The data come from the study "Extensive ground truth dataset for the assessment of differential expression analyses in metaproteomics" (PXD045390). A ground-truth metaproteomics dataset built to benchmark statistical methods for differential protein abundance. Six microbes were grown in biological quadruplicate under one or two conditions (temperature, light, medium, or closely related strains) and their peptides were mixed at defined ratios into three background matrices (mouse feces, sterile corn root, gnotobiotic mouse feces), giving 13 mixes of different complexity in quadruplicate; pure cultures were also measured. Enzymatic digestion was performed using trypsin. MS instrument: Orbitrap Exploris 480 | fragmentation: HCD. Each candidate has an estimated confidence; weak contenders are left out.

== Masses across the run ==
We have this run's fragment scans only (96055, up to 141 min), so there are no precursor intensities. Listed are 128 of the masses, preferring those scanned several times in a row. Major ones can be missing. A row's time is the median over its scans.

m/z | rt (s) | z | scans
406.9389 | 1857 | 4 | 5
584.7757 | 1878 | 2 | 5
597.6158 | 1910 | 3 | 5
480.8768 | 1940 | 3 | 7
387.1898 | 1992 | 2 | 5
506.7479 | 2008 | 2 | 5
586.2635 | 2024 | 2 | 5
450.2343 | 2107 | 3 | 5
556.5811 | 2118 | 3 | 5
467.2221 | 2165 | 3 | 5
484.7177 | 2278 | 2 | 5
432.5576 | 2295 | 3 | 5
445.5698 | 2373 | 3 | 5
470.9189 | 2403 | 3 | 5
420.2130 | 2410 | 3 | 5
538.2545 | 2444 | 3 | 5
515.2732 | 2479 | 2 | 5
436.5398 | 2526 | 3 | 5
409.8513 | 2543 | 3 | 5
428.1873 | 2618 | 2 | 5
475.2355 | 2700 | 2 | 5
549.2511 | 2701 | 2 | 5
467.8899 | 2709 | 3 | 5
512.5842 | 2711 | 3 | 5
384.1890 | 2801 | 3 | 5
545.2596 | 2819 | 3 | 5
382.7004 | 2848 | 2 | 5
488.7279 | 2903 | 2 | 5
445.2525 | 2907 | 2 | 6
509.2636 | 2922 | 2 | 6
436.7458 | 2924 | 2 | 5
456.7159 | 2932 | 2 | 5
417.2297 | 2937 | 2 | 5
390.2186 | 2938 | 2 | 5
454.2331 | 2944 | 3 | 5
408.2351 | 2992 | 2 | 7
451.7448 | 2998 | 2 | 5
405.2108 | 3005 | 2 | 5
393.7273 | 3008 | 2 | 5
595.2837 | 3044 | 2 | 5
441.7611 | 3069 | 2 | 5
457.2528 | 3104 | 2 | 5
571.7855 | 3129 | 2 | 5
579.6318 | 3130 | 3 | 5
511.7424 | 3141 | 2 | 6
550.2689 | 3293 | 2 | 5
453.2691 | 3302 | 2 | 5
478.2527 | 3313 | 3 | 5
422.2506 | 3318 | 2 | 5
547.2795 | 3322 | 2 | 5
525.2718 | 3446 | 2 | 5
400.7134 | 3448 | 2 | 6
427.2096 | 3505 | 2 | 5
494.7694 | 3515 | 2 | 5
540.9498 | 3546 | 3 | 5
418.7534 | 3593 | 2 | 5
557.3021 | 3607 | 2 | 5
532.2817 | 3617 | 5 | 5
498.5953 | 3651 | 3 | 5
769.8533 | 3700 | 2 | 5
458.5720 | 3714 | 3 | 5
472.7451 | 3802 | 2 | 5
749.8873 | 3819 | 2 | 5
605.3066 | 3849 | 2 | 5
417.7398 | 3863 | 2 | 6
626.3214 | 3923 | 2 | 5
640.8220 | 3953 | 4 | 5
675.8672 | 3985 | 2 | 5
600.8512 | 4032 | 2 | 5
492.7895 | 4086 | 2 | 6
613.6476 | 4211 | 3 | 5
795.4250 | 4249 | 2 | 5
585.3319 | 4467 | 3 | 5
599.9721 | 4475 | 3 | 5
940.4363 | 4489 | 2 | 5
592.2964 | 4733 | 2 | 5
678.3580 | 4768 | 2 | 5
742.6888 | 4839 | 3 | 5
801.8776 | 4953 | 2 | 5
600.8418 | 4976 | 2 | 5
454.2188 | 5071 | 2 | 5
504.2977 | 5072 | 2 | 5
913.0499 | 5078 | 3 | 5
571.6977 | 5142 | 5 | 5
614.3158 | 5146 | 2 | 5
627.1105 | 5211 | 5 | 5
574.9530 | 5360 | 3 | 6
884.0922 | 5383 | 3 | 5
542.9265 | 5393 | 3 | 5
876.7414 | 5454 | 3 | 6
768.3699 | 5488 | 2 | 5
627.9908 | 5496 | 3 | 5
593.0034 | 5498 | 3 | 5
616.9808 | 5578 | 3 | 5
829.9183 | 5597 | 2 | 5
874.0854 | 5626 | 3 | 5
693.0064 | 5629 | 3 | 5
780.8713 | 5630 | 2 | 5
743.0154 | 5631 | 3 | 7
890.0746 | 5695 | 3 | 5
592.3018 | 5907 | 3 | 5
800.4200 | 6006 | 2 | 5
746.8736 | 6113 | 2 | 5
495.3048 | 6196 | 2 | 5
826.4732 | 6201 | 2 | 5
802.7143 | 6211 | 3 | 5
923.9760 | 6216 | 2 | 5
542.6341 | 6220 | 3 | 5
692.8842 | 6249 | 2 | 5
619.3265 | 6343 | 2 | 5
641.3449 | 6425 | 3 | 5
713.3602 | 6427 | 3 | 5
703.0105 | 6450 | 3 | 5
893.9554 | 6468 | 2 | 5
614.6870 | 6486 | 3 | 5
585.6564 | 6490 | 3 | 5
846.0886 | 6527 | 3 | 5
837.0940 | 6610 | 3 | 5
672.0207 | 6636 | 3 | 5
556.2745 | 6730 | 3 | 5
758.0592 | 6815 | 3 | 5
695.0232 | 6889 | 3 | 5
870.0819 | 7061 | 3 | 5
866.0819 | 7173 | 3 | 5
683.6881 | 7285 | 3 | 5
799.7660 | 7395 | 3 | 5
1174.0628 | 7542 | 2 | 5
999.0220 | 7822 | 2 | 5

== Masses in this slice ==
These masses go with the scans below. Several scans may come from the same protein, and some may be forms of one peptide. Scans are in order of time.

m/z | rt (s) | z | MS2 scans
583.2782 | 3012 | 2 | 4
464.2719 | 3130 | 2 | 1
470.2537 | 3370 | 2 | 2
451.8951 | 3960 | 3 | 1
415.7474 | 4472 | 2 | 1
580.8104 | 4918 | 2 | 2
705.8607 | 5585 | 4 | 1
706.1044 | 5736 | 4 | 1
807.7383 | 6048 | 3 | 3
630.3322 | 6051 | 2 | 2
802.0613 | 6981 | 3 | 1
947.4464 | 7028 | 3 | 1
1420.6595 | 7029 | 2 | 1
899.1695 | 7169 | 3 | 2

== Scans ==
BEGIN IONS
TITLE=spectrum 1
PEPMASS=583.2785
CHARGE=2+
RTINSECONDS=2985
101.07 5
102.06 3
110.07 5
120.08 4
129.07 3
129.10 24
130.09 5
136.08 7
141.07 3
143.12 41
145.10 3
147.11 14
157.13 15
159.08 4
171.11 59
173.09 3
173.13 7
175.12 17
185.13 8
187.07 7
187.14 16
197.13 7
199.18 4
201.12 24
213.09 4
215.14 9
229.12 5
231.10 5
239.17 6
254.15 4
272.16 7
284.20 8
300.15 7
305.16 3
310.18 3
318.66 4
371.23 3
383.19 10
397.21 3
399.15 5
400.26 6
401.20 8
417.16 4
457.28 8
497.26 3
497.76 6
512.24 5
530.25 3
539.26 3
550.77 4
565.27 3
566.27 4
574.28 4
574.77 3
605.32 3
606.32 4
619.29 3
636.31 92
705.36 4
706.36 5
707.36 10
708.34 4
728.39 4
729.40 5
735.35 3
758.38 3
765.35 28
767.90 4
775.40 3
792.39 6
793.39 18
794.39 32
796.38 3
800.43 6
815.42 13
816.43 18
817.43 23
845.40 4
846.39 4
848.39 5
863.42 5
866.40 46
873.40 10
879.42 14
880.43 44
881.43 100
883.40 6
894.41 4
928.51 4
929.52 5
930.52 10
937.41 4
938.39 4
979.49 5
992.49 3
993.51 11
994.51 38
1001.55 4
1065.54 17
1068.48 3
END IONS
Fragment annotation: y(1) +R = 175.12; y(4) +SNY = 539.26; y(5) +P = 636.31; y(5)++ = 318.66; y(6) +E = 765.35; y(7) +T = 866.40; y(8) +I = 979.49; b(2) +AD = 187.07; b(3) +I = 300.15; b(4) +T = 401.20; b(5) +E = 530.25; y(5)-NH3 = 619.29; y(7)-H2O = 848.39; b(4)-H2O = 383.19; b(5)-H2O = 512.24; a(2) = 159.08; a(3) = 272.16; p-NH3++ = 574.77; imm E = 102.06; imm Y = 136.08
Best hit: ADITEPSNYR
Match confidence: 99%
From: Carbamoyl phosphate synthase small chain (carA, Q1MDS8, Rhizobium johnstonii)
Looks chimeric with: VAISSTM[Oxidation]GPGVK (2+, m/z 581.81): y(1) = 147.11; b(2) = 171.11; b(3) = 284.20; b(4) = 371.23; y(4) = 400.26; y(5) = 457.28; y(7) = 705.36; y(8) = 792.39; y(9) = 879.42

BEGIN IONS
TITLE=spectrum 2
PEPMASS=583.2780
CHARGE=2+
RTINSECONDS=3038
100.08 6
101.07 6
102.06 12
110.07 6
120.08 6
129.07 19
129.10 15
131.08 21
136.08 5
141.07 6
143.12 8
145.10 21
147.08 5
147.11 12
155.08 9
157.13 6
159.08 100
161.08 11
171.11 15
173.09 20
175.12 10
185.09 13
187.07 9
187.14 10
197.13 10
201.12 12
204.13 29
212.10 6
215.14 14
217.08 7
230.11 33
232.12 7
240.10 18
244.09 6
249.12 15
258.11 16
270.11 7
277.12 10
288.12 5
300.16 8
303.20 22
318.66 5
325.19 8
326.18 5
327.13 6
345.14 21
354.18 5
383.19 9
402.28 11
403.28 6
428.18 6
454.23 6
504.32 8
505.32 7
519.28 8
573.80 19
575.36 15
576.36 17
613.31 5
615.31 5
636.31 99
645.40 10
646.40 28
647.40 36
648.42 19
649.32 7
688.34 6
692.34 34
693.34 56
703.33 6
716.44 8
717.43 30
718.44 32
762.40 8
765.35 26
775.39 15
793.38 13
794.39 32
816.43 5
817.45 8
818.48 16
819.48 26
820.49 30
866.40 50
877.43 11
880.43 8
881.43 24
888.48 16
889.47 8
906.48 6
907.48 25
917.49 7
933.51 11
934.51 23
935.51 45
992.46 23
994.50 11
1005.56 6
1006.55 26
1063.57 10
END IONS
Same precursor as scan 1. The peaks in common include that scan's b(2), b(3), y(1), y(5), y(5)++, y(6) and y(7).
Fragment annotation: y(1) +R = 175.12; y(5) = 636.31; y(5)++ = 318.66; y(6) +E = 765.35; y(7) +T = 866.40; b(2) +AD = 187.07; b(3) +I = 300.16; b(4)-H2O = 383.19; a(2) = 159.08; internal EPSN = 428.18; imm E = 102.06; imm Y = 136.08
Best hit: ADITEPSNYR
Match confidence: 99%
From: Carbamoyl phosphate synthase small chain (carA, Q1MDS8, Rhizobium johnstonii)

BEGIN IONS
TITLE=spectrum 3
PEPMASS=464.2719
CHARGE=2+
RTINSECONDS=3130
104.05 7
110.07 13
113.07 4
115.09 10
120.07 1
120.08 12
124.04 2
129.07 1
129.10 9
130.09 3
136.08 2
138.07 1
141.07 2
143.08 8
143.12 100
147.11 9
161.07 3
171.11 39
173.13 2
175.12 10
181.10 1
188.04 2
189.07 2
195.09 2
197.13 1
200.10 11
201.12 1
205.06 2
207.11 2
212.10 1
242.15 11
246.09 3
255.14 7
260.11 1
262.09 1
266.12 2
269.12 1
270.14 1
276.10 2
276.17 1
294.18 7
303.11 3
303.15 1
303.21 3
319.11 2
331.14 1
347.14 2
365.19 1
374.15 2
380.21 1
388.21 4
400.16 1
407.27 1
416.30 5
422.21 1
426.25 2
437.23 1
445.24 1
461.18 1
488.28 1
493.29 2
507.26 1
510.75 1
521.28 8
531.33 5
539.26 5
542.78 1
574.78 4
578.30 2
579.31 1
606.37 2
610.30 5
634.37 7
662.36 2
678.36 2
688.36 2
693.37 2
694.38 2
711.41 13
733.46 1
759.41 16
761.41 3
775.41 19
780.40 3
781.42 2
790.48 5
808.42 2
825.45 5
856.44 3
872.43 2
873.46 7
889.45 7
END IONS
Fragment annotation: y(1) +K = 147.11; y(2) +F = 294.18; y(3) +I = 407.27; y(7) = 733.46; y(8) +G = 790.48; b(2) +HG = 195.09; b(3) +A = 266.12; b(4) +V = 365.19; b(5) +G = 422.21; b(6) +V = 521.28; b(7) +I = 634.37; b(8) +F = 781.42; y(1)-H2O = 129.10; y(1)-NH3 = 130.09; y(2)-H2O = 276.17; a(6) = 493.29; a(7) = 606.37; imm H = 110.07; imm F = 120.08
Best hit: HGAVGVIFK
Match confidence: 99%
From: Carbamoyl phosphate synthase small chain (carA, Q1MDS8, Rhizobium johnstonii)
Looks chimeric with: AVAAGMNPM[Oxidation]DLKR (3+, m/z 463.90): b(2) = 171.11; y(1) = 175.12; b(3) = 242.15; y(2) = 303.21; y(3) = 416.30; y(4) = 531.33; y(5) = 678.36; y(6) = 775.41; y(7) = 889.45

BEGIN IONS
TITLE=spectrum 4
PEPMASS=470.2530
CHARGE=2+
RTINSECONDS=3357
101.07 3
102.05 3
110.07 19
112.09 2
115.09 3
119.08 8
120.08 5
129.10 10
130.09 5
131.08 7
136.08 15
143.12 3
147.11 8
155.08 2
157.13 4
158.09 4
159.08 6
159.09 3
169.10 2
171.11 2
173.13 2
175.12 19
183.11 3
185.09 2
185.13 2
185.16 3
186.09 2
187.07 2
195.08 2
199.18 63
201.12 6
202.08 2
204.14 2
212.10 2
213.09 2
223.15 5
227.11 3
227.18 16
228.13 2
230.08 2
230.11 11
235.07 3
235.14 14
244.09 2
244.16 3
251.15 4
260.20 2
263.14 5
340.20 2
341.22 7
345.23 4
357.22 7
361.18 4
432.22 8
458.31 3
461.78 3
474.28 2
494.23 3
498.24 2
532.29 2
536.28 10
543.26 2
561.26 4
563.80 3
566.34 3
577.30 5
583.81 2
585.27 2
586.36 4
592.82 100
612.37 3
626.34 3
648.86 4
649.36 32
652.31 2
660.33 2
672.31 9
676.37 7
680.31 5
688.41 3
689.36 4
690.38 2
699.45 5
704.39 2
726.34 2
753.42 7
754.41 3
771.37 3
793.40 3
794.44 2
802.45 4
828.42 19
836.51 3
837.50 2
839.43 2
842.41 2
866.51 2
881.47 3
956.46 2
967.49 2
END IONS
Fragment annotation: y(1) +K = 147.11; y(2) +L = 260.20; y(5) +DQW = 689.36; y(6) +L = 802.45; b(2) +HL = 251.15; b(4) +DQ = 494.23; b(5) +W = 680.31; b(6) +L = 793.40; y(1)-H2O = 129.10; y(1)-NH3 = 130.09; a(2) = 223.15; imm Q = 101.07; imm H = 110.07; imm W = 159.09
Best hit: HLDQWLK
Match confidence: 90%
From: Carbamoyl phosphate synthase small chain (carA, Q1MDS8, Rhizobium johnstonii)
Looks chimeric with: SAALLNAVSGTHDR (3+, m/z 471.25): b(2) = 159.08; y(1) = 175.12; b(3) = 230.11; y(5) = 585.27; y(6) = 672.31; y(7) = 771.37; y(8) = 842.41; y(9) = 956.46

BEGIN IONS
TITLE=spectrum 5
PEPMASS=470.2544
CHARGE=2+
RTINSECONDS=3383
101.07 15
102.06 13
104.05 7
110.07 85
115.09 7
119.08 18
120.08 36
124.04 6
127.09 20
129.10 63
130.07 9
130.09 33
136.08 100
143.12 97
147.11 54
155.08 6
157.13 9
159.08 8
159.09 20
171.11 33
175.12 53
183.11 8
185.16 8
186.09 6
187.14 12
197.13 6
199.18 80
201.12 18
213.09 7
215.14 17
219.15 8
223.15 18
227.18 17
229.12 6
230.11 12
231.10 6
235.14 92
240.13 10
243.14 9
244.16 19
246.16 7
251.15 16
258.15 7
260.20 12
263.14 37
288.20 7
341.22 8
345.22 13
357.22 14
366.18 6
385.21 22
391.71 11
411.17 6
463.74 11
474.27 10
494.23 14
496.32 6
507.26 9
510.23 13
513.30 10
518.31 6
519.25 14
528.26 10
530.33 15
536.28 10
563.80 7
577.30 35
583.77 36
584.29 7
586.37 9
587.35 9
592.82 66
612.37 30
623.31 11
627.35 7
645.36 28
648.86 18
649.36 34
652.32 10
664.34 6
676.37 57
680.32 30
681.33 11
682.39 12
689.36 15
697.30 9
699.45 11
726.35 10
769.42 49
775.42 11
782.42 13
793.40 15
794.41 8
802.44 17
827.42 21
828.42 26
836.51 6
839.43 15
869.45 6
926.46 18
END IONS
The same precursor as scan 4 and at about the same time. Recurring here: that scan's b(2), b(4), b(5), b(6), y(1), y(2), y(5) and y(6).
Fragment annotation: y(1) +K = 147.11; y(2) +L = 260.20; y(5) +DQW = 689.36; y(6) +L = 802.44; b(2) +HL = 251.15; b(3) +D = 366.18; b(4) +Q = 494.23; b(5) +W = 680.32; b(6) +L = 793.40; y(1)-H2O = 129.10; y(1)-NH3 = 130.09; a(2) = 223.15; a(5) = 652.32; imm Q = 101.07; imm H = 110.07; imm W = 159.09
Best hit: HLDQWLK
Match confidence: 99%
From: Carbamoyl phosphate synthase small chain (carA, Q1MDS8, Rhizobium johnstonii)
Looks chimeric with: IIEEGSHDELLR (3+, m/z 470.91): y(1) = 175.12; b(2) = 227.18; y(2) = 288.20; y(4) = 530.33; y(5) = 645.36; y(6) = 782.42; y(7) = 869.45; y(8) = 926.46

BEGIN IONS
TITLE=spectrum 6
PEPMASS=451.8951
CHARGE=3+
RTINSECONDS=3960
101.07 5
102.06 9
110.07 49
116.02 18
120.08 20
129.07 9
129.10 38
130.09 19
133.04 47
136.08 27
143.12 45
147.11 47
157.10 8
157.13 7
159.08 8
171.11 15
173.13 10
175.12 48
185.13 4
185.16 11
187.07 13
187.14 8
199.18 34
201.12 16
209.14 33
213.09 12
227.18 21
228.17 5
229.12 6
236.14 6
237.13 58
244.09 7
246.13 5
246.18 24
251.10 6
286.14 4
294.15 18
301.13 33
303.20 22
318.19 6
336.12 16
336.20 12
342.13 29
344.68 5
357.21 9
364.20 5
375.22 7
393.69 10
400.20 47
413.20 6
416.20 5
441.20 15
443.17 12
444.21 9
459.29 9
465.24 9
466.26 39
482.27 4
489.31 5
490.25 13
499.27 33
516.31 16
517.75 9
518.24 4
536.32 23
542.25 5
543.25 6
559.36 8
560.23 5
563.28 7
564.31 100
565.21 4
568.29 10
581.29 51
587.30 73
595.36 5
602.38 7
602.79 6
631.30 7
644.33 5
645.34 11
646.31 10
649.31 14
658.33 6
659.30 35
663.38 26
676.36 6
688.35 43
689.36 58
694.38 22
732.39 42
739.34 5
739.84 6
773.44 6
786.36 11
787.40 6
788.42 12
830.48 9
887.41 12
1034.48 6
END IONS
Fragment annotation: y(1) +K = 147.11; y(2) +V = 246.18; y(3) +G = 303.20; y(4) +Y = 466.26; y(5) +D = 581.29; y(6) +L = 694.38; b(2) +YH = 301.13; b(3) +V = 400.20; b(4) +V = 499.27; b(5) +C[Carbamidomethyl] = 659.30; b(7) +LD = 887.41; b(7)++ = 444.21; y(1)-H2O = 129.10; y(1)-NH3 = 130.09; y(5)-H2O = 563.28; y(6)-H2O = 676.36; a(5) = 631.30; internal DYG = 336.12; internal HVV = 336.20; imm H = 110.07; imm C(cam) = 133.04; imm Y = 136.08
Best hit: YHVVC[Carbamidomethyl]LDYGVK isolated at M+1
Match confidence: 99%
From: Carbamoyl phosphate synthase small chain (carA, Q1MDS8, Rhizobium johnstonii)

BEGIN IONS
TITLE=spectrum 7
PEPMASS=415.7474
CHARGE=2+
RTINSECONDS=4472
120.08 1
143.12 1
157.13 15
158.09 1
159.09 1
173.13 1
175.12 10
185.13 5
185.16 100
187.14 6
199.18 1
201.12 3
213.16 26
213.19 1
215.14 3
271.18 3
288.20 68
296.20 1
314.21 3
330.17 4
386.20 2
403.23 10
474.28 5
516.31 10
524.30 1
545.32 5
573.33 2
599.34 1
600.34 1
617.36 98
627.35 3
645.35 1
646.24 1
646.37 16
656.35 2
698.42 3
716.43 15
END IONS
Fragment annotation: y(1) +R = 175.12; y(2) +I = 288.20; y(3) +W = 474.28; y(4) +A = 545.32; y(5) +T = 646.37; b(2) +AL = 185.13; y(1)-NH3 = 158.09; y(2)-NH3 = 271.18; a(2) = 157.13; imm W = 159.09
Best hit: ALTAWIR
Match confidence: 85%
From: Carbamoyl phosphate synthase small chain (carA, Q1MDS8, Rhizobium johnstonii)

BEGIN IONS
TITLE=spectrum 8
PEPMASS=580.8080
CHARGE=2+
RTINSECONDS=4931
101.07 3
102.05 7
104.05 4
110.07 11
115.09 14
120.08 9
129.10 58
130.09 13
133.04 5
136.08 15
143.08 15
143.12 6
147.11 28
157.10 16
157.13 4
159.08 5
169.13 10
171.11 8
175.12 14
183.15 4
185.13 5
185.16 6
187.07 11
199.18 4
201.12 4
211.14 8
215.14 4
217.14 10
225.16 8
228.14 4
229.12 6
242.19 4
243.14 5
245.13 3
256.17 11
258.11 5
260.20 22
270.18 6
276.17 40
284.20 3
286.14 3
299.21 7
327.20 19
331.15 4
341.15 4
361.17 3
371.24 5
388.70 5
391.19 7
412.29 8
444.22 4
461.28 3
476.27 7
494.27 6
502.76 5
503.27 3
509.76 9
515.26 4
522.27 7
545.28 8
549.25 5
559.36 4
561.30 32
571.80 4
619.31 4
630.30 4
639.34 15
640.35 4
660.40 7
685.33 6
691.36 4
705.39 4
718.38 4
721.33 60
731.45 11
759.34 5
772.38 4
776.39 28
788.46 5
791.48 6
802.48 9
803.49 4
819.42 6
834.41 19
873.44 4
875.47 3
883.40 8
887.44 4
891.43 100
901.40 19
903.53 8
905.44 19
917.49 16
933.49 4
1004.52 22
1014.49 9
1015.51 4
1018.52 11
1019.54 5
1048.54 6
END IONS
Fragment annotation: y(1) +R = 175.12; y(2) +T = 276.17; y(3) +D = 391.19; y(5) +GI = 561.30; y(6) +C[Carbamidomethyl] = 721.33; y(6)++ = 361.17; y(7) +L = 834.41; y(8) +G = 891.43; y(9) +I = 1004.52; y(9)++ = 502.76; b(2) +GV = 157.10; b(3) +I = 270.18; b(4) +G = 327.20; a(2) = 129.10; a(3) = 242.19; a(4) = 299.21; p-H2O++ = 571.80; internal IG-CO = 143.12; internal IG = 171.11; internal ID-CO = 201.12; internal ID = 229.12; internal IGL = 284.20; imm C(cam) = 133.04
Best hit: GVIGLC[Carbamidomethyl]GIDTR
Match confidence: 99%
From: Carbamoyl phosphate synthase small chain (carA, Q1MDS8, Rhizobium johnstonii)

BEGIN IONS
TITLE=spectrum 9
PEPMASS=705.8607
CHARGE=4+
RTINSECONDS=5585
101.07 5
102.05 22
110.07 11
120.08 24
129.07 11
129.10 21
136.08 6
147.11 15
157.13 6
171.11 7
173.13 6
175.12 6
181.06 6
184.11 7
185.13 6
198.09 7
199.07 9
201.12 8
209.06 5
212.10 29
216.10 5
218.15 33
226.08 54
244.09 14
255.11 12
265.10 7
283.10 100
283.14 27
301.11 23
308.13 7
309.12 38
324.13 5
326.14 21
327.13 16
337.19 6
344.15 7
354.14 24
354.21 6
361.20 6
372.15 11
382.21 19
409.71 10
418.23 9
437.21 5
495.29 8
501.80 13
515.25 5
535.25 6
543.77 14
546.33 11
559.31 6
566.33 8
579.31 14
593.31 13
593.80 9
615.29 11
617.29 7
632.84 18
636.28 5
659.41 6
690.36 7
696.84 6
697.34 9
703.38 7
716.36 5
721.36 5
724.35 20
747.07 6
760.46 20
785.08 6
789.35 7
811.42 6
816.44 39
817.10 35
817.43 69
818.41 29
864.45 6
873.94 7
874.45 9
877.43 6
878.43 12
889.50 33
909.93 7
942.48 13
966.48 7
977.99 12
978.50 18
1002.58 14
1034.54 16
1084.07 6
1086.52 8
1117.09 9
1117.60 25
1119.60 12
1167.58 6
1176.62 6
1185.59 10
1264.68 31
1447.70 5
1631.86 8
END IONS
Fragment annotation: y(1) +K = 147.11; y(2) +A = 218.15; y(4) +AE = 418.23; y(5) +K = 546.33; y(6) +L = 659.41; y(7) +T = 760.46; y(8) +E = 889.50; y(9) +I = 1002.58; y(9)++ = 501.80; y(10) +D = 1117.60; y(10)++ = 559.31; y(11) +F = 1264.68; y(11)++ = 632.84; y(15) = 1631.86; y(15)++ = 816.44; y(16)++ +D = 873.94; y(17)++ +H = 942.48; y(18)++ +A = 977.99; y(19)++ +I = 1034.54; y(20)++ +V = 1084.07; y(21)++ +A = 1119.60; y(22)++ +N = 1176.62; y(23)+++ +P = 817.10; b(2) +EN = 244.09; b(3) +G = 301.11; b(4) +A = 372.15; b(18)++ = 909.93; b(19)++ +I = 966.48; y(1)-H2O = 129.10; y(2)-NH3 = 201.12; b(2)-H2O = 226.08; b(3)-H2O = 283.10; b(4)-H2O = 354.14; b(7)-H2O = 636.28; a(1) = 102.05; a(2) = 216.10; a(4) = 344.15; internal GA-CO = 101.07; internal GA = 129.07; internal IA-CO = 157.13; internal AV = 171.11; internal PN-CO = 184.11; internal IA = 185.13; internal PN = 212.10; internal APN = 283.14; internal AHD = 324.13; internal DPN = 327.13; internal PNAV = 382.21; internal IAHD = 437.21; internal PNAVI = 495.29; internal PNAVIA = 566.33; imm H = 110.07; imm F = 120.08; y(23)+++ isotope = 817.43; y(18)++ isotope = 978.50
Best hit: ENGAPNAVIAHDPNGVFDIETLKAEAK
Match confidence: 99%
From: Carbamoyl phosphate synthase small chain (carA, Q1MDS8, Rhizobium johnstonii)

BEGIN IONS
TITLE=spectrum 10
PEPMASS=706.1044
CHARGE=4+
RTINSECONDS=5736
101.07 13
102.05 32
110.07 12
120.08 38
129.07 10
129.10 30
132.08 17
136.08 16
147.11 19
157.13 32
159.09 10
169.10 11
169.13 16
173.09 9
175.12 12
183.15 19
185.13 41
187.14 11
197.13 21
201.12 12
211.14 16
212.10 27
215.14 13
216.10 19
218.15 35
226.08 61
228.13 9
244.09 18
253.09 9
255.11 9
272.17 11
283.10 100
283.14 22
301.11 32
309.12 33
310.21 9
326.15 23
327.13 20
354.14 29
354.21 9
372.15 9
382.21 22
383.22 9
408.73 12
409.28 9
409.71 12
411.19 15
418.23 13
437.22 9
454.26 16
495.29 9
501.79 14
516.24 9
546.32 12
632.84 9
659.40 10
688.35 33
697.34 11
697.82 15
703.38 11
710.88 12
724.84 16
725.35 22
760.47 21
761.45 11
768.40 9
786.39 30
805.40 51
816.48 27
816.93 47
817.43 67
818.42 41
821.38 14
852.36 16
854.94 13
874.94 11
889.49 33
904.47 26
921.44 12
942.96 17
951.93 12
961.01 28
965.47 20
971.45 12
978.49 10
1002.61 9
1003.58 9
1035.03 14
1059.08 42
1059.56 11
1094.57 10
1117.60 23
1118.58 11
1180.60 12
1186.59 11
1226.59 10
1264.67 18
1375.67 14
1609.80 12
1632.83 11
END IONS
Against scan 9, the neutral mass is about 0.97 Da heavier. Recurring here: scan 9's y(5), y(6), y(7), y(8), y(9)++, y(10), y(11) and y(11)++. Shifted by that mass, divided by the ion's charge: scan 9's y(15) to 1632.83, y(15)++ to 816.93, y(17)++ to 942.96, y(18)++ to 978.49, y(19)++ to 1035.03.
Fragment annotation: y(1) +K = 147.11; y(2) +A = 218.15; y(4) +AE = 418.23; y(5) +K = 546.32; y(6) +L = 659.40; y(7) +T = 760.47; y(8) +E = 889.49; y(9)++ +I = 501.79; y(10) +D = 1117.60; y(11) +F = 1264.67; y(11)++ = 632.84; y(13)++ +GV = 710.88; y(14)++ +N[Deamidated] = 768.40; y(15) +P = 1632.83; y(15)++ = 816.93; y(17)++ +HD = 942.96; y(18)++ +A = 978.49; y(19)++ +I = 1035.03; y(23)+++ = 817.43; b(2) +EN = 244.09; b(3) +G = 301.11; b(4) +A = 372.15; y(1)-H2O = 129.10; y(2)-NH3 = 201.12; b(2)-H2O = 226.08; b(3)-H2O = 283.10; b(4)-H2O = 354.14; a(1) = 102.05; a(2) = 216.10; internal APN = 283.14; internal PNAV = 382.21; internal IAHD = 437.22; internal PNAVI = 495.29; internal PN[Deamidated]GVF = 516.24; imm H = 110.07; imm F = 120.08
Best hit: ENGAPNAVIAHDPN[Deamidated]GVFDIETLKAEAK
Match confidence: 98%
From: Carbamoyl phosphate synthase small chain (carA, Q1MDS8, Rhizobium johnstonii)

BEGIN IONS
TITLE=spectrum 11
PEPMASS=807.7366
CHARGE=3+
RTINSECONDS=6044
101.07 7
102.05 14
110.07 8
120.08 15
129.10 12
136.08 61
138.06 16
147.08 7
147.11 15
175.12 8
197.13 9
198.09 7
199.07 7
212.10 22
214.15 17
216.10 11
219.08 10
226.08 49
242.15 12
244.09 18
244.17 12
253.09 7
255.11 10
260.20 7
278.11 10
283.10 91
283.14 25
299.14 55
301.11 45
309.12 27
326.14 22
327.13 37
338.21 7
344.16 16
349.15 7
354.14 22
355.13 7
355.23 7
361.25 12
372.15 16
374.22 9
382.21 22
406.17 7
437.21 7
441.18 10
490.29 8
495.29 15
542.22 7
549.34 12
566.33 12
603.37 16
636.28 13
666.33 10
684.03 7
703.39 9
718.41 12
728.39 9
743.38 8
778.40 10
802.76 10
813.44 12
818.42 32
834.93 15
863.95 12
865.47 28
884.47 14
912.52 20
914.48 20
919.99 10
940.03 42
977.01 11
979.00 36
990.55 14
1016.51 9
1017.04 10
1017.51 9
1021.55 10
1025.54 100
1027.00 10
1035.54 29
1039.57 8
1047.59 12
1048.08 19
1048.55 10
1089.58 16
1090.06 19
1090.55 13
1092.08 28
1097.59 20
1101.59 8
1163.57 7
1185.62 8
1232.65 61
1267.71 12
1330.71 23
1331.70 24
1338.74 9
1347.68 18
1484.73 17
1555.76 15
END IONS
Compared with scan 9, the neutral mass is about 399.23 Da lighter. Shared peaks include scan 9's b(2), b(3), b(4) and y(1). Moved by the same mass, divided by the ion's charge: scan 9's y(11) to 865.47 (y(7) here), y(15) to 1232.65 (y(11) here), y(18)++ to 778.40 (y(14)++ here), y(19)++ to 834.93 (y(15)++ here), y(20)++ to 884.47 (y(16)++ here).
Fragment annotation: y(1) +K = 147.11; y(2) +L = 260.20; y(3) +T = 361.25; y(4) +E = 490.29; y(5) +I = 603.37; y(6) +D = 718.41; y(7) +F = 865.47; y(9) +GV = 1021.55; y(11) +PN = 1232.65; y(12) +D = 1347.68; y(13) +H = 1484.73; y(14) +A = 1555.76; y(14)++ = 778.40; y(15)++ +I = 834.93; y(16)++ +V = 884.47; y(17)++ +A = 919.99; y(18)++ +N = 977.01; y(19)++ +P = 1025.54; y(21)++ +GA = 1089.58; b(2) +EN = 244.09; b(3) +G = 301.11; b(4) +A = 372.15; y(1)-H2O = 129.10; y(19)-H2O++ = 1016.51; y(19)-NH3++ = 1017.04; b(2)-H2O = 226.08; b(3)-H2O = 283.10; b(4)-H2O = 354.14; b(4)-NH3 = 355.13; b(7)-H2O = 636.28; a(1) = 102.05; a(2) = 216.10; a(4) = 344.16; internal PN = 212.10; internal HD = 253.09; internal APN = 283.14; internal DPN = 327.13; internal AVIA = 355.23; internal PNAV = 382.21; internal IAHD = 437.21; internal PNAVI = 495.29; internal PNAVIA = 566.33; imm H = 110.07; imm F = 120.08
Best hit: ENGAPNAVIAHDPNGVFDIETLK
Match confidence: 99%
From: Carbamoyl phosphate synthase small chain (carA, Q1MDS8, Rhizobium johnstonii)
Looks chimeric with: NYAGIANPAVDELIR (2+, m/z 808.42): y(1) = 175.12; b(2) = 278.11; b(3) = 349.15; b(4) = 406.17; y(8) = 912.52; y(10) = 1097.59; y(12) = 1267.71; y(13) = 1338.74

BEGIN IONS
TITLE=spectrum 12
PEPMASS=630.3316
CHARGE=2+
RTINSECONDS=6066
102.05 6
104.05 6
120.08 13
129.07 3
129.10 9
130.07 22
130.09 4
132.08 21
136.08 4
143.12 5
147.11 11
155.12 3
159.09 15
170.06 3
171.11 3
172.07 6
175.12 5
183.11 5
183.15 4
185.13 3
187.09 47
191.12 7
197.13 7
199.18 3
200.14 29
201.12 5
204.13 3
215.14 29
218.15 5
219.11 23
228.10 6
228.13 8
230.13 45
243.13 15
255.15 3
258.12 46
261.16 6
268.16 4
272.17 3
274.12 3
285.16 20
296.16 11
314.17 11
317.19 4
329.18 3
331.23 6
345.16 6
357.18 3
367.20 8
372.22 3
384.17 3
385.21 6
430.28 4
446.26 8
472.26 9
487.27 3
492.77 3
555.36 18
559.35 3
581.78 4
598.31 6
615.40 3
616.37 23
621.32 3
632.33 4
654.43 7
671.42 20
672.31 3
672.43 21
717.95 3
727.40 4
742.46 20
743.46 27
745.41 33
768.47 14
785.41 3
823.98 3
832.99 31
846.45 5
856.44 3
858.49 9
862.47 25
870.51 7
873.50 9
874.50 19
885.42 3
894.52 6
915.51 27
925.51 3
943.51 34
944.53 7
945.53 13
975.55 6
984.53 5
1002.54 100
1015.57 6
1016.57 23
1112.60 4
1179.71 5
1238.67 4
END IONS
Fragment annotation: y(1) +K = 147.11; y(2) +A = 218.15; y(3) +L = 331.23; y(4) +D = 446.26; y(5) +L = 559.35; y(6) +G = 616.37; y(7) +E = 745.41; y(8) +L = 858.49; y(9) +G = 915.51; y(10) +S = 1002.54; b(2) +AW = 258.12; b(3) +S = 345.16; y(1)-H2O = 129.10; y(1)-NH3 = 130.09; y(2)-H2O = 200.14; y(2)-NH3 = 201.12; y(7)-H2O = 727.40; y(10)-H2O = 984.53; y(10)-H2O++ = 492.77; b(4)-H2O = 384.17; a(2) = 230.13; internal GLEG = 357.18; imm E = 102.05; imm W = 159.09
Best hit: AWSGLEGLDLAK
Match confidence: 99%
From: Carbamoyl phosphate synthase small chain (carA, Q1MDS8, Rhizobium johnstonii)
Looks chimeric with: EIAAMAGAILAAR (2+, m/z 629.35): y(1) = 175.12; b(2) = 243.13; b(3) = 314.17; y(3) = 317.19; b(4) = 385.21; y(4) = 430.28; y(7) = 671.42; y(8) = 742.46; y(9) = 873.50; y(10) = 944.53; y(11) = 1015.57

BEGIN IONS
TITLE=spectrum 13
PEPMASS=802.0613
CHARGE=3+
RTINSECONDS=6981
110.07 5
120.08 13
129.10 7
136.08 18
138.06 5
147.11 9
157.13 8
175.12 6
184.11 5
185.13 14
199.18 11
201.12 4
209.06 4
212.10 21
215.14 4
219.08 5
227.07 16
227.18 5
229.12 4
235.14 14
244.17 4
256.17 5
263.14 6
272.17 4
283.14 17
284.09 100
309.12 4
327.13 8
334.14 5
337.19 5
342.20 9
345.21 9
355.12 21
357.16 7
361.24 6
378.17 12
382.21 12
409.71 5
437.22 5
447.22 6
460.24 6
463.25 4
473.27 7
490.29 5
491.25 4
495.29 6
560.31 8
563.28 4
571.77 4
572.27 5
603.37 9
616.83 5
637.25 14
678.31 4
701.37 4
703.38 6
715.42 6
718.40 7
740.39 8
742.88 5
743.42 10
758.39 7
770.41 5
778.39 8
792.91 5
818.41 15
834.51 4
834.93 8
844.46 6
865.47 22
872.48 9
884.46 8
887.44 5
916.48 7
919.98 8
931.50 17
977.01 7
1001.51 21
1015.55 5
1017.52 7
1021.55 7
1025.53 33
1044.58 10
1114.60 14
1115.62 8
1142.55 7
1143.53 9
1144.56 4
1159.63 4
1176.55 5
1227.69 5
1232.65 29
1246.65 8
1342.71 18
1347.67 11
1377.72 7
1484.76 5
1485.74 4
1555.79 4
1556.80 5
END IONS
Compared with scan 11, this peptide measures about 17.03 Da lighter. Shared peaks include scan 11's y(12), y(14), y(14)++, y(15)++, y(16)++, y(17)++, y(18)++ and y(19)++. Moved by the same mass: scan 11's b(2) to 227.07, b(3) to 284.09, b(4) to 355.12.
Fragment annotation: y(1) +K = 147.11; y(3) +TL = 361.24; y(4) +E = 490.29; y(5) +I = 603.37; y(6) +D = 718.40; y(7) +F = 865.47; y(9) +GV = 1021.55; y(11) +PN = 1232.65; y(11)++ = 616.83; y(12) +D = 1347.67; y(13)++ +H = 742.88; y(14) +A = 1555.79; y(14)++ = 778.39; y(15)++ +I = 834.93; y(16)++ +V = 884.46; y(17)++ +A = 919.98; y(18)++ +N = 977.01; y(19)++ +P = 1025.53; b(2) +EN[Ammonia-loss] = 227.07; b(3) +G = 284.09; b(4) +A = 355.12; b(7) +PNA = 637.25; y(1)-H2O = 129.10; y(6)-NH3 = 701.37; b(2)-H2O = 209.06; a(4) = 327.13; internal IA-CO = 157.13; internal PN-CO = 184.11; internal IA = 185.13; internal DI-CO = 201.12; internal PN = 212.10; internal TL = 215.14; internal DI = 229.12; internal APN = 283.14; internal PNAV = 382.21; internal IAHD = 437.22; internal PNAVI = 495.29; imm H = 110.07; imm F = 120.08; y(14) isotope = 1556.80
Best hit: EN[Ammonia-loss]GAPNAVIAHDPNGVFDIETLK
Match confidence: 75%
From: Carbamoyl phosphate synthase small chain (carA, Q1MDS8, Rhizobium johnstonii), if the peptide is right

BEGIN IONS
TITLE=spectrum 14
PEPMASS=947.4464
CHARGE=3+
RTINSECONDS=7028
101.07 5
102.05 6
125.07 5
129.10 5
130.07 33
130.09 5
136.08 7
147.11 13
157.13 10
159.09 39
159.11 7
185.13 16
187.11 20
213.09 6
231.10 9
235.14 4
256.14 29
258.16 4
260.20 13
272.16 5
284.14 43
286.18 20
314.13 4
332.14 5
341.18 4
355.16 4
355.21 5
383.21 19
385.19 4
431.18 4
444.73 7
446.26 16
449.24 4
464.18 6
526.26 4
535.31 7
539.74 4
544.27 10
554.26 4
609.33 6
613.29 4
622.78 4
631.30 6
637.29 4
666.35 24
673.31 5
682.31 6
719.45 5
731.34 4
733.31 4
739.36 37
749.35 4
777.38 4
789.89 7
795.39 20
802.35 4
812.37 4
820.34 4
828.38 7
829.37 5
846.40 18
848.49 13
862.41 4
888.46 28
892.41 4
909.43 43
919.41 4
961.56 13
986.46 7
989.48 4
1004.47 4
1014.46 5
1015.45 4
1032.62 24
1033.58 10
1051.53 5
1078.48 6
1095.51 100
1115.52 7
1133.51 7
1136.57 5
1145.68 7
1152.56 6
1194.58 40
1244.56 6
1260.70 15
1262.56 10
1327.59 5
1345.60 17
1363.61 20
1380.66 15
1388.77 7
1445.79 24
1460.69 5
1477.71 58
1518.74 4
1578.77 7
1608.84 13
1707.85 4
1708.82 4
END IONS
Fragment annotation: y(1) +K = 147.11; y(2) +L = 260.20; y(4) +GE = 446.26; y(5) +Y = 609.33; y(6) +G = 666.35; y(7) +E = 795.39; y(8) +N = 909.43; y(9) +W = 1095.51; y(10) +V = 1194.58; y(11) +W = 1380.66; y(12) +P = 1477.71; y(12)++ = 739.36; y(13) +T = 1578.77; y(13)++ = 789.89; b(2) +IA = 185.13; b(3) +S = 272.16; b(6) +SGQ = 544.27; b(7) +S = 631.30; b(9) +SQ = 846.40; b(11) +WT = 1133.51; b(12) +E = 1262.56; b(13) +T = 1363.61; y(1)-H2O = 129.10; y(1)-NH3 = 130.09; y(7)-H2O = 777.38; y(8)-NH3 = 892.41; y(9)-NH3 = 1078.48; y(9)-NH3++ = 539.74; y(11)-NH3++ = 682.31; b(4)-H2O = 341.18; b(6)-H2O = 526.26; b(7)-H2O = 613.29; b(9)-H2O = 828.38; b(9)-NH3 = 829.37; b(10)-H2O = 1014.46; b(10)-NH3 = 1015.45; b(11)-H2O = 1115.52; b(12)-H2O = 1244.56; b(13)-H2O = 1345.60; a(2) = 157.13; internal TE-H2O = 213.09; internal TE = 231.10; internal PW-CO = 256.14; internal PW = 284.14; internal TET-H2O = 314.13; internal TET = 332.14; internal PWV = 383.21; internal TPW = 385.19; internal NEGY = 464.18; internal PWVWNE = 812.37; imm Q = 101.07; imm E = 102.05; imm Y = 136.08; imm W = 159.09
Best hit: IASSGQSSQWTETPWVWNEGYGELK
Match confidence: 99%
From: Carbamoyl phosphate synthase small chain (carA, Q1MDS8, Rhizobium johnstonii)
Looks chimeric with: SVVYGQDIAIEALSTSIK (2+, m/z 947.51): b(2) = 187.11; b(3) = 286.18; b(4) = 449.24; y(5) = 535.31; b(7) = 749.35; y(9) = 961.56; y(11) = 1145.68; y(12) = 1260.70; y(13) = 1388.77; y(14) = 1445.79; y(15) = 1608.84

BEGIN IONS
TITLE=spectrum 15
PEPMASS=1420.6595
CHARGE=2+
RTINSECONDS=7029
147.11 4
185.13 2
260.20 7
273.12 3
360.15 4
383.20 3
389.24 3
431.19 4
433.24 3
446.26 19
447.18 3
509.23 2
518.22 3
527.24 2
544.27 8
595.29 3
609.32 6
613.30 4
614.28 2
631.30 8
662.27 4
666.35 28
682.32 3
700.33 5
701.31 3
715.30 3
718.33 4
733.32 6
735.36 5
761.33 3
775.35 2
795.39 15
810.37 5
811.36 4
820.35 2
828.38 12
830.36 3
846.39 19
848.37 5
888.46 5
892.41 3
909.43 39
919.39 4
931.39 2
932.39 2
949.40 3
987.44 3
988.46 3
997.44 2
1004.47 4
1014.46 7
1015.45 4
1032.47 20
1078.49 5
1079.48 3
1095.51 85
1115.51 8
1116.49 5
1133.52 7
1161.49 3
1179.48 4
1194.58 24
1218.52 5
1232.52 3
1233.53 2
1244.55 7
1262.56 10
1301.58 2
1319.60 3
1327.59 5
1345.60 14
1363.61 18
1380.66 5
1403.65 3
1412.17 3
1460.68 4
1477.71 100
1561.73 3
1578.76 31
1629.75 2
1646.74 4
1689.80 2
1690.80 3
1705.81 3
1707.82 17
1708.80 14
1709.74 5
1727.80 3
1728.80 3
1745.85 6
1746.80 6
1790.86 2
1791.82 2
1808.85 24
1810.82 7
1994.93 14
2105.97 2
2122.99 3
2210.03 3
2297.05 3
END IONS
The same neutral mass as scan 14, in a different charge state and at about the same time. Shared peaks include scan 14's y(6), y(7), y(8), y(9), y(10), y(11), y(12) and y(13).
Fragment annotation: y(1) +K = 147.11; y(2) +L = 260.20; y(3) +E = 389.24; y(4) +G = 446.26; y(5) +Y = 609.32; y(6) +G = 666.35; y(7) +E = 795.39; y(8) +N = 909.43; y(9) +W = 1095.51; y(10) +V = 1194.58; y(11) +W = 1380.66; y(12) +P = 1477.71; y(13) +T = 1578.76; y(14) +E = 1707.82; y(15) +T = 1808.85; y(16) +W = 1994.93; y(17) +Q = 2122.99; y(18) +S = 2210.03; y(19) +S = 2297.05; b(2) +IA = 185.13; b(6) = 544.27; b(7) +S = 631.30; b(8) +S = 718.33; b(9) +Q = 846.39; b(10) +W = 1032.47; b(11) +T = 1133.52; b(12) +E = 1262.56; b(13) +T = 1363.61; b(15) +PW = 1646.74; y(8)-NH3 = 892.41; y(9)-NH3 = 1078.49; y(13)-NH3 = 1561.73; y(14)-H2O = 1689.80; y(15)-H2O = 1790.86; y(15)-NH3 = 1791.82; y(17)-NH3 = 2105.97; y(23)-H2O++ = 1319.60; b(6)-NH3 = 527.24; b(7)-H2O = 613.30; b(7)-NH3 = 614.28; b(8)-H2O = 700.33; b(8)-NH3 = 701.31; b(9)-H2O = 828.38; b(10)-H2O = 1014.46; b(10)-NH3 = 1015.45; b(11)-H2O = 1115.51; b(11)-NH3 = 1116.49; b(12)-H2O = 1244.55; b(13)-H2O = 1345.60; b(16)-H2O = 1727.80; b(16)-NH3 = 1728.80; internal SGQ = 273.12; internal SSGQ = 360.15; internal QSSQ = 431.19; internal WTET = 518.22; y(14)-H2O isotope = 1690.80
Best hit: IASSGQSSQWTETPWVWNEGYGELK
Match confidence: 99%
From: Carbamoyl phosphate synthase small chain (carA, Q1MDS8, Rhizobium johnstonii)

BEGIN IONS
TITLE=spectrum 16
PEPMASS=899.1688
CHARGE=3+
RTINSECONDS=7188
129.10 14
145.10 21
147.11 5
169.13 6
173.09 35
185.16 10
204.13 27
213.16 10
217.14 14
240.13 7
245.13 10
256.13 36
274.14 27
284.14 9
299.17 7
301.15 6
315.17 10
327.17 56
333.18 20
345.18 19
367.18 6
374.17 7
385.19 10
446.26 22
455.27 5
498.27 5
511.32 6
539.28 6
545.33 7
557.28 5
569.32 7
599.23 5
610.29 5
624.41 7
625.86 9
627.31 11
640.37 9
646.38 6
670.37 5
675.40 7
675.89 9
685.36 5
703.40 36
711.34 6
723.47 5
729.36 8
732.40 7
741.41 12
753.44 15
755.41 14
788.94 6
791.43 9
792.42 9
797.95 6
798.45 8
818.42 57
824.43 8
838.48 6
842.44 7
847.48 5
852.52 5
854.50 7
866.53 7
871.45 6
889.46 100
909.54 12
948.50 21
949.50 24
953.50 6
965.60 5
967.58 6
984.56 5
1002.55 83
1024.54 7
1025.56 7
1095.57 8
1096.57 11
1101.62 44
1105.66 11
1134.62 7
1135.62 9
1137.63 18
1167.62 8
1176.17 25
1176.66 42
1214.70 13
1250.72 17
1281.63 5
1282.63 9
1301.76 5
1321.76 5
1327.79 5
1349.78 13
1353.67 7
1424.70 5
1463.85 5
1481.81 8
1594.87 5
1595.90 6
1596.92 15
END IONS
Fragment annotation: y(1) +K = 147.11; y(2) +G = 204.13; y(3) +E = 333.18; y(4) +I = 446.26; y(5) +V = 545.33; y(6) +T = 646.38; y(7) +G = 703.40; y(8) +D = 818.42; y(9) +A = 889.46; y(10) +L = 1002.55; y(11) +V = 1101.62; y(12) +L = 1214.70; y(13) +L = 1327.79; y(16) +PTA = 1596.92; y(22)++ = 1176.17; b(2) +TA = 173.09; b(3) +T = 274.14; b(4) +A = 345.18; b(7) +PWT = 729.36; b(8) +I = 842.44; b(14) = 1481.81; b(14)++ = 741.41; b(15) +L = 1594.87; b(15)++ = 797.95; b(16)++ +V = 847.48; b(20)++ = 1025.56; y(1)-H2O = 129.10; y(3)-H2O = 315.17; y(9)-H2O = 871.45; y(17)-NH3++ = 854.50; b(3)-H2O = 256.13; b(4)-H2O = 327.17; b(8)-H2O = 824.43; b(14)-H2O++ = 732.40; b(15)-H2O++ = 788.94; b(16)-H2O++ = 838.48; a(2) = 145.10; internal LV-CO = 185.16; internal LV = 213.16; internal PW = 284.14; internal PWT-H2O = 367.18; internal PWT = 385.19; internal PWTI = 498.27; internal PWTIE = 627.31; internal PWTIEK = 755.41; b(15)++ isotope = 798.45
Best hit: TATAPWTIEKPTALLVLADGTVIEGK
Match confidence: 99%
From: Carbamoyl phosphate synthase small chain (carA, Q1MDS8, Rhizobium johnstonii)
Looks chimeric with: MIEAADAFPMNLAFAGK (2+, m/z 898.94): b(2) = 245.13; b(3) = 374.17; y(9) = 948.50; y(10) = 1095.57; y(12) = 1281.63

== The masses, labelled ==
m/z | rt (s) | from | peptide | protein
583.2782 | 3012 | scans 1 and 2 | ADITEPSNYR | carA
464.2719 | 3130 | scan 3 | HGAVGVIFK | carA
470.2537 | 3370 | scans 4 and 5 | HLDQWLK | carA
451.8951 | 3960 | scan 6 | YHVVC[Carbamidomethyl]LDYGVK isolated at M+1 | carA
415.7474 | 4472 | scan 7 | ALTAWIR | carA
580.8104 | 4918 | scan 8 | GVIGLC[Carbamidomethyl]GIDTR | carA
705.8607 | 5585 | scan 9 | ENGAPNAVIAHDPNGVFDIETLKAEAK | carA
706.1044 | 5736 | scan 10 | ENGAPNAVIAHDPN[Deamidated]GVFDIETLKAEAK | carA
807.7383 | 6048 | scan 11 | ENGAPNAVIAHDPNGVFDIETLK | carA
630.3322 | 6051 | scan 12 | AWSGLEGLDLAK | carA
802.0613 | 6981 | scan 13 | EN[Ammonia-loss]GAPNAVIAHDPNGVFDIETLK (uncertain) | carA, if the peptide is right
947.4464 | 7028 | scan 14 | IASSGQSSQWTETPWVWNEGYGELK | carA
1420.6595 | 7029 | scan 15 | IASSGQSSQWTETPWVWNEGYGELK | carA
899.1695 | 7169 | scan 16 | TATAPWTIEKPTALLVLADGTVIEGK | carA

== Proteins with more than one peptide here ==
- Scans 1, 2, 3, 4, 5, 6, 7, 8, 9, 10, 11, 12, 14, 15 and 16: 11 peptides of Carbamoyl phosphate synthase small chain (carA, Q1MDS8, Rhizobium johnstonii). These scans cover residues 18-43, 104-122, 126-132, 135-216 and 222-232 of its 417 residues. Scan 13 may belong here too.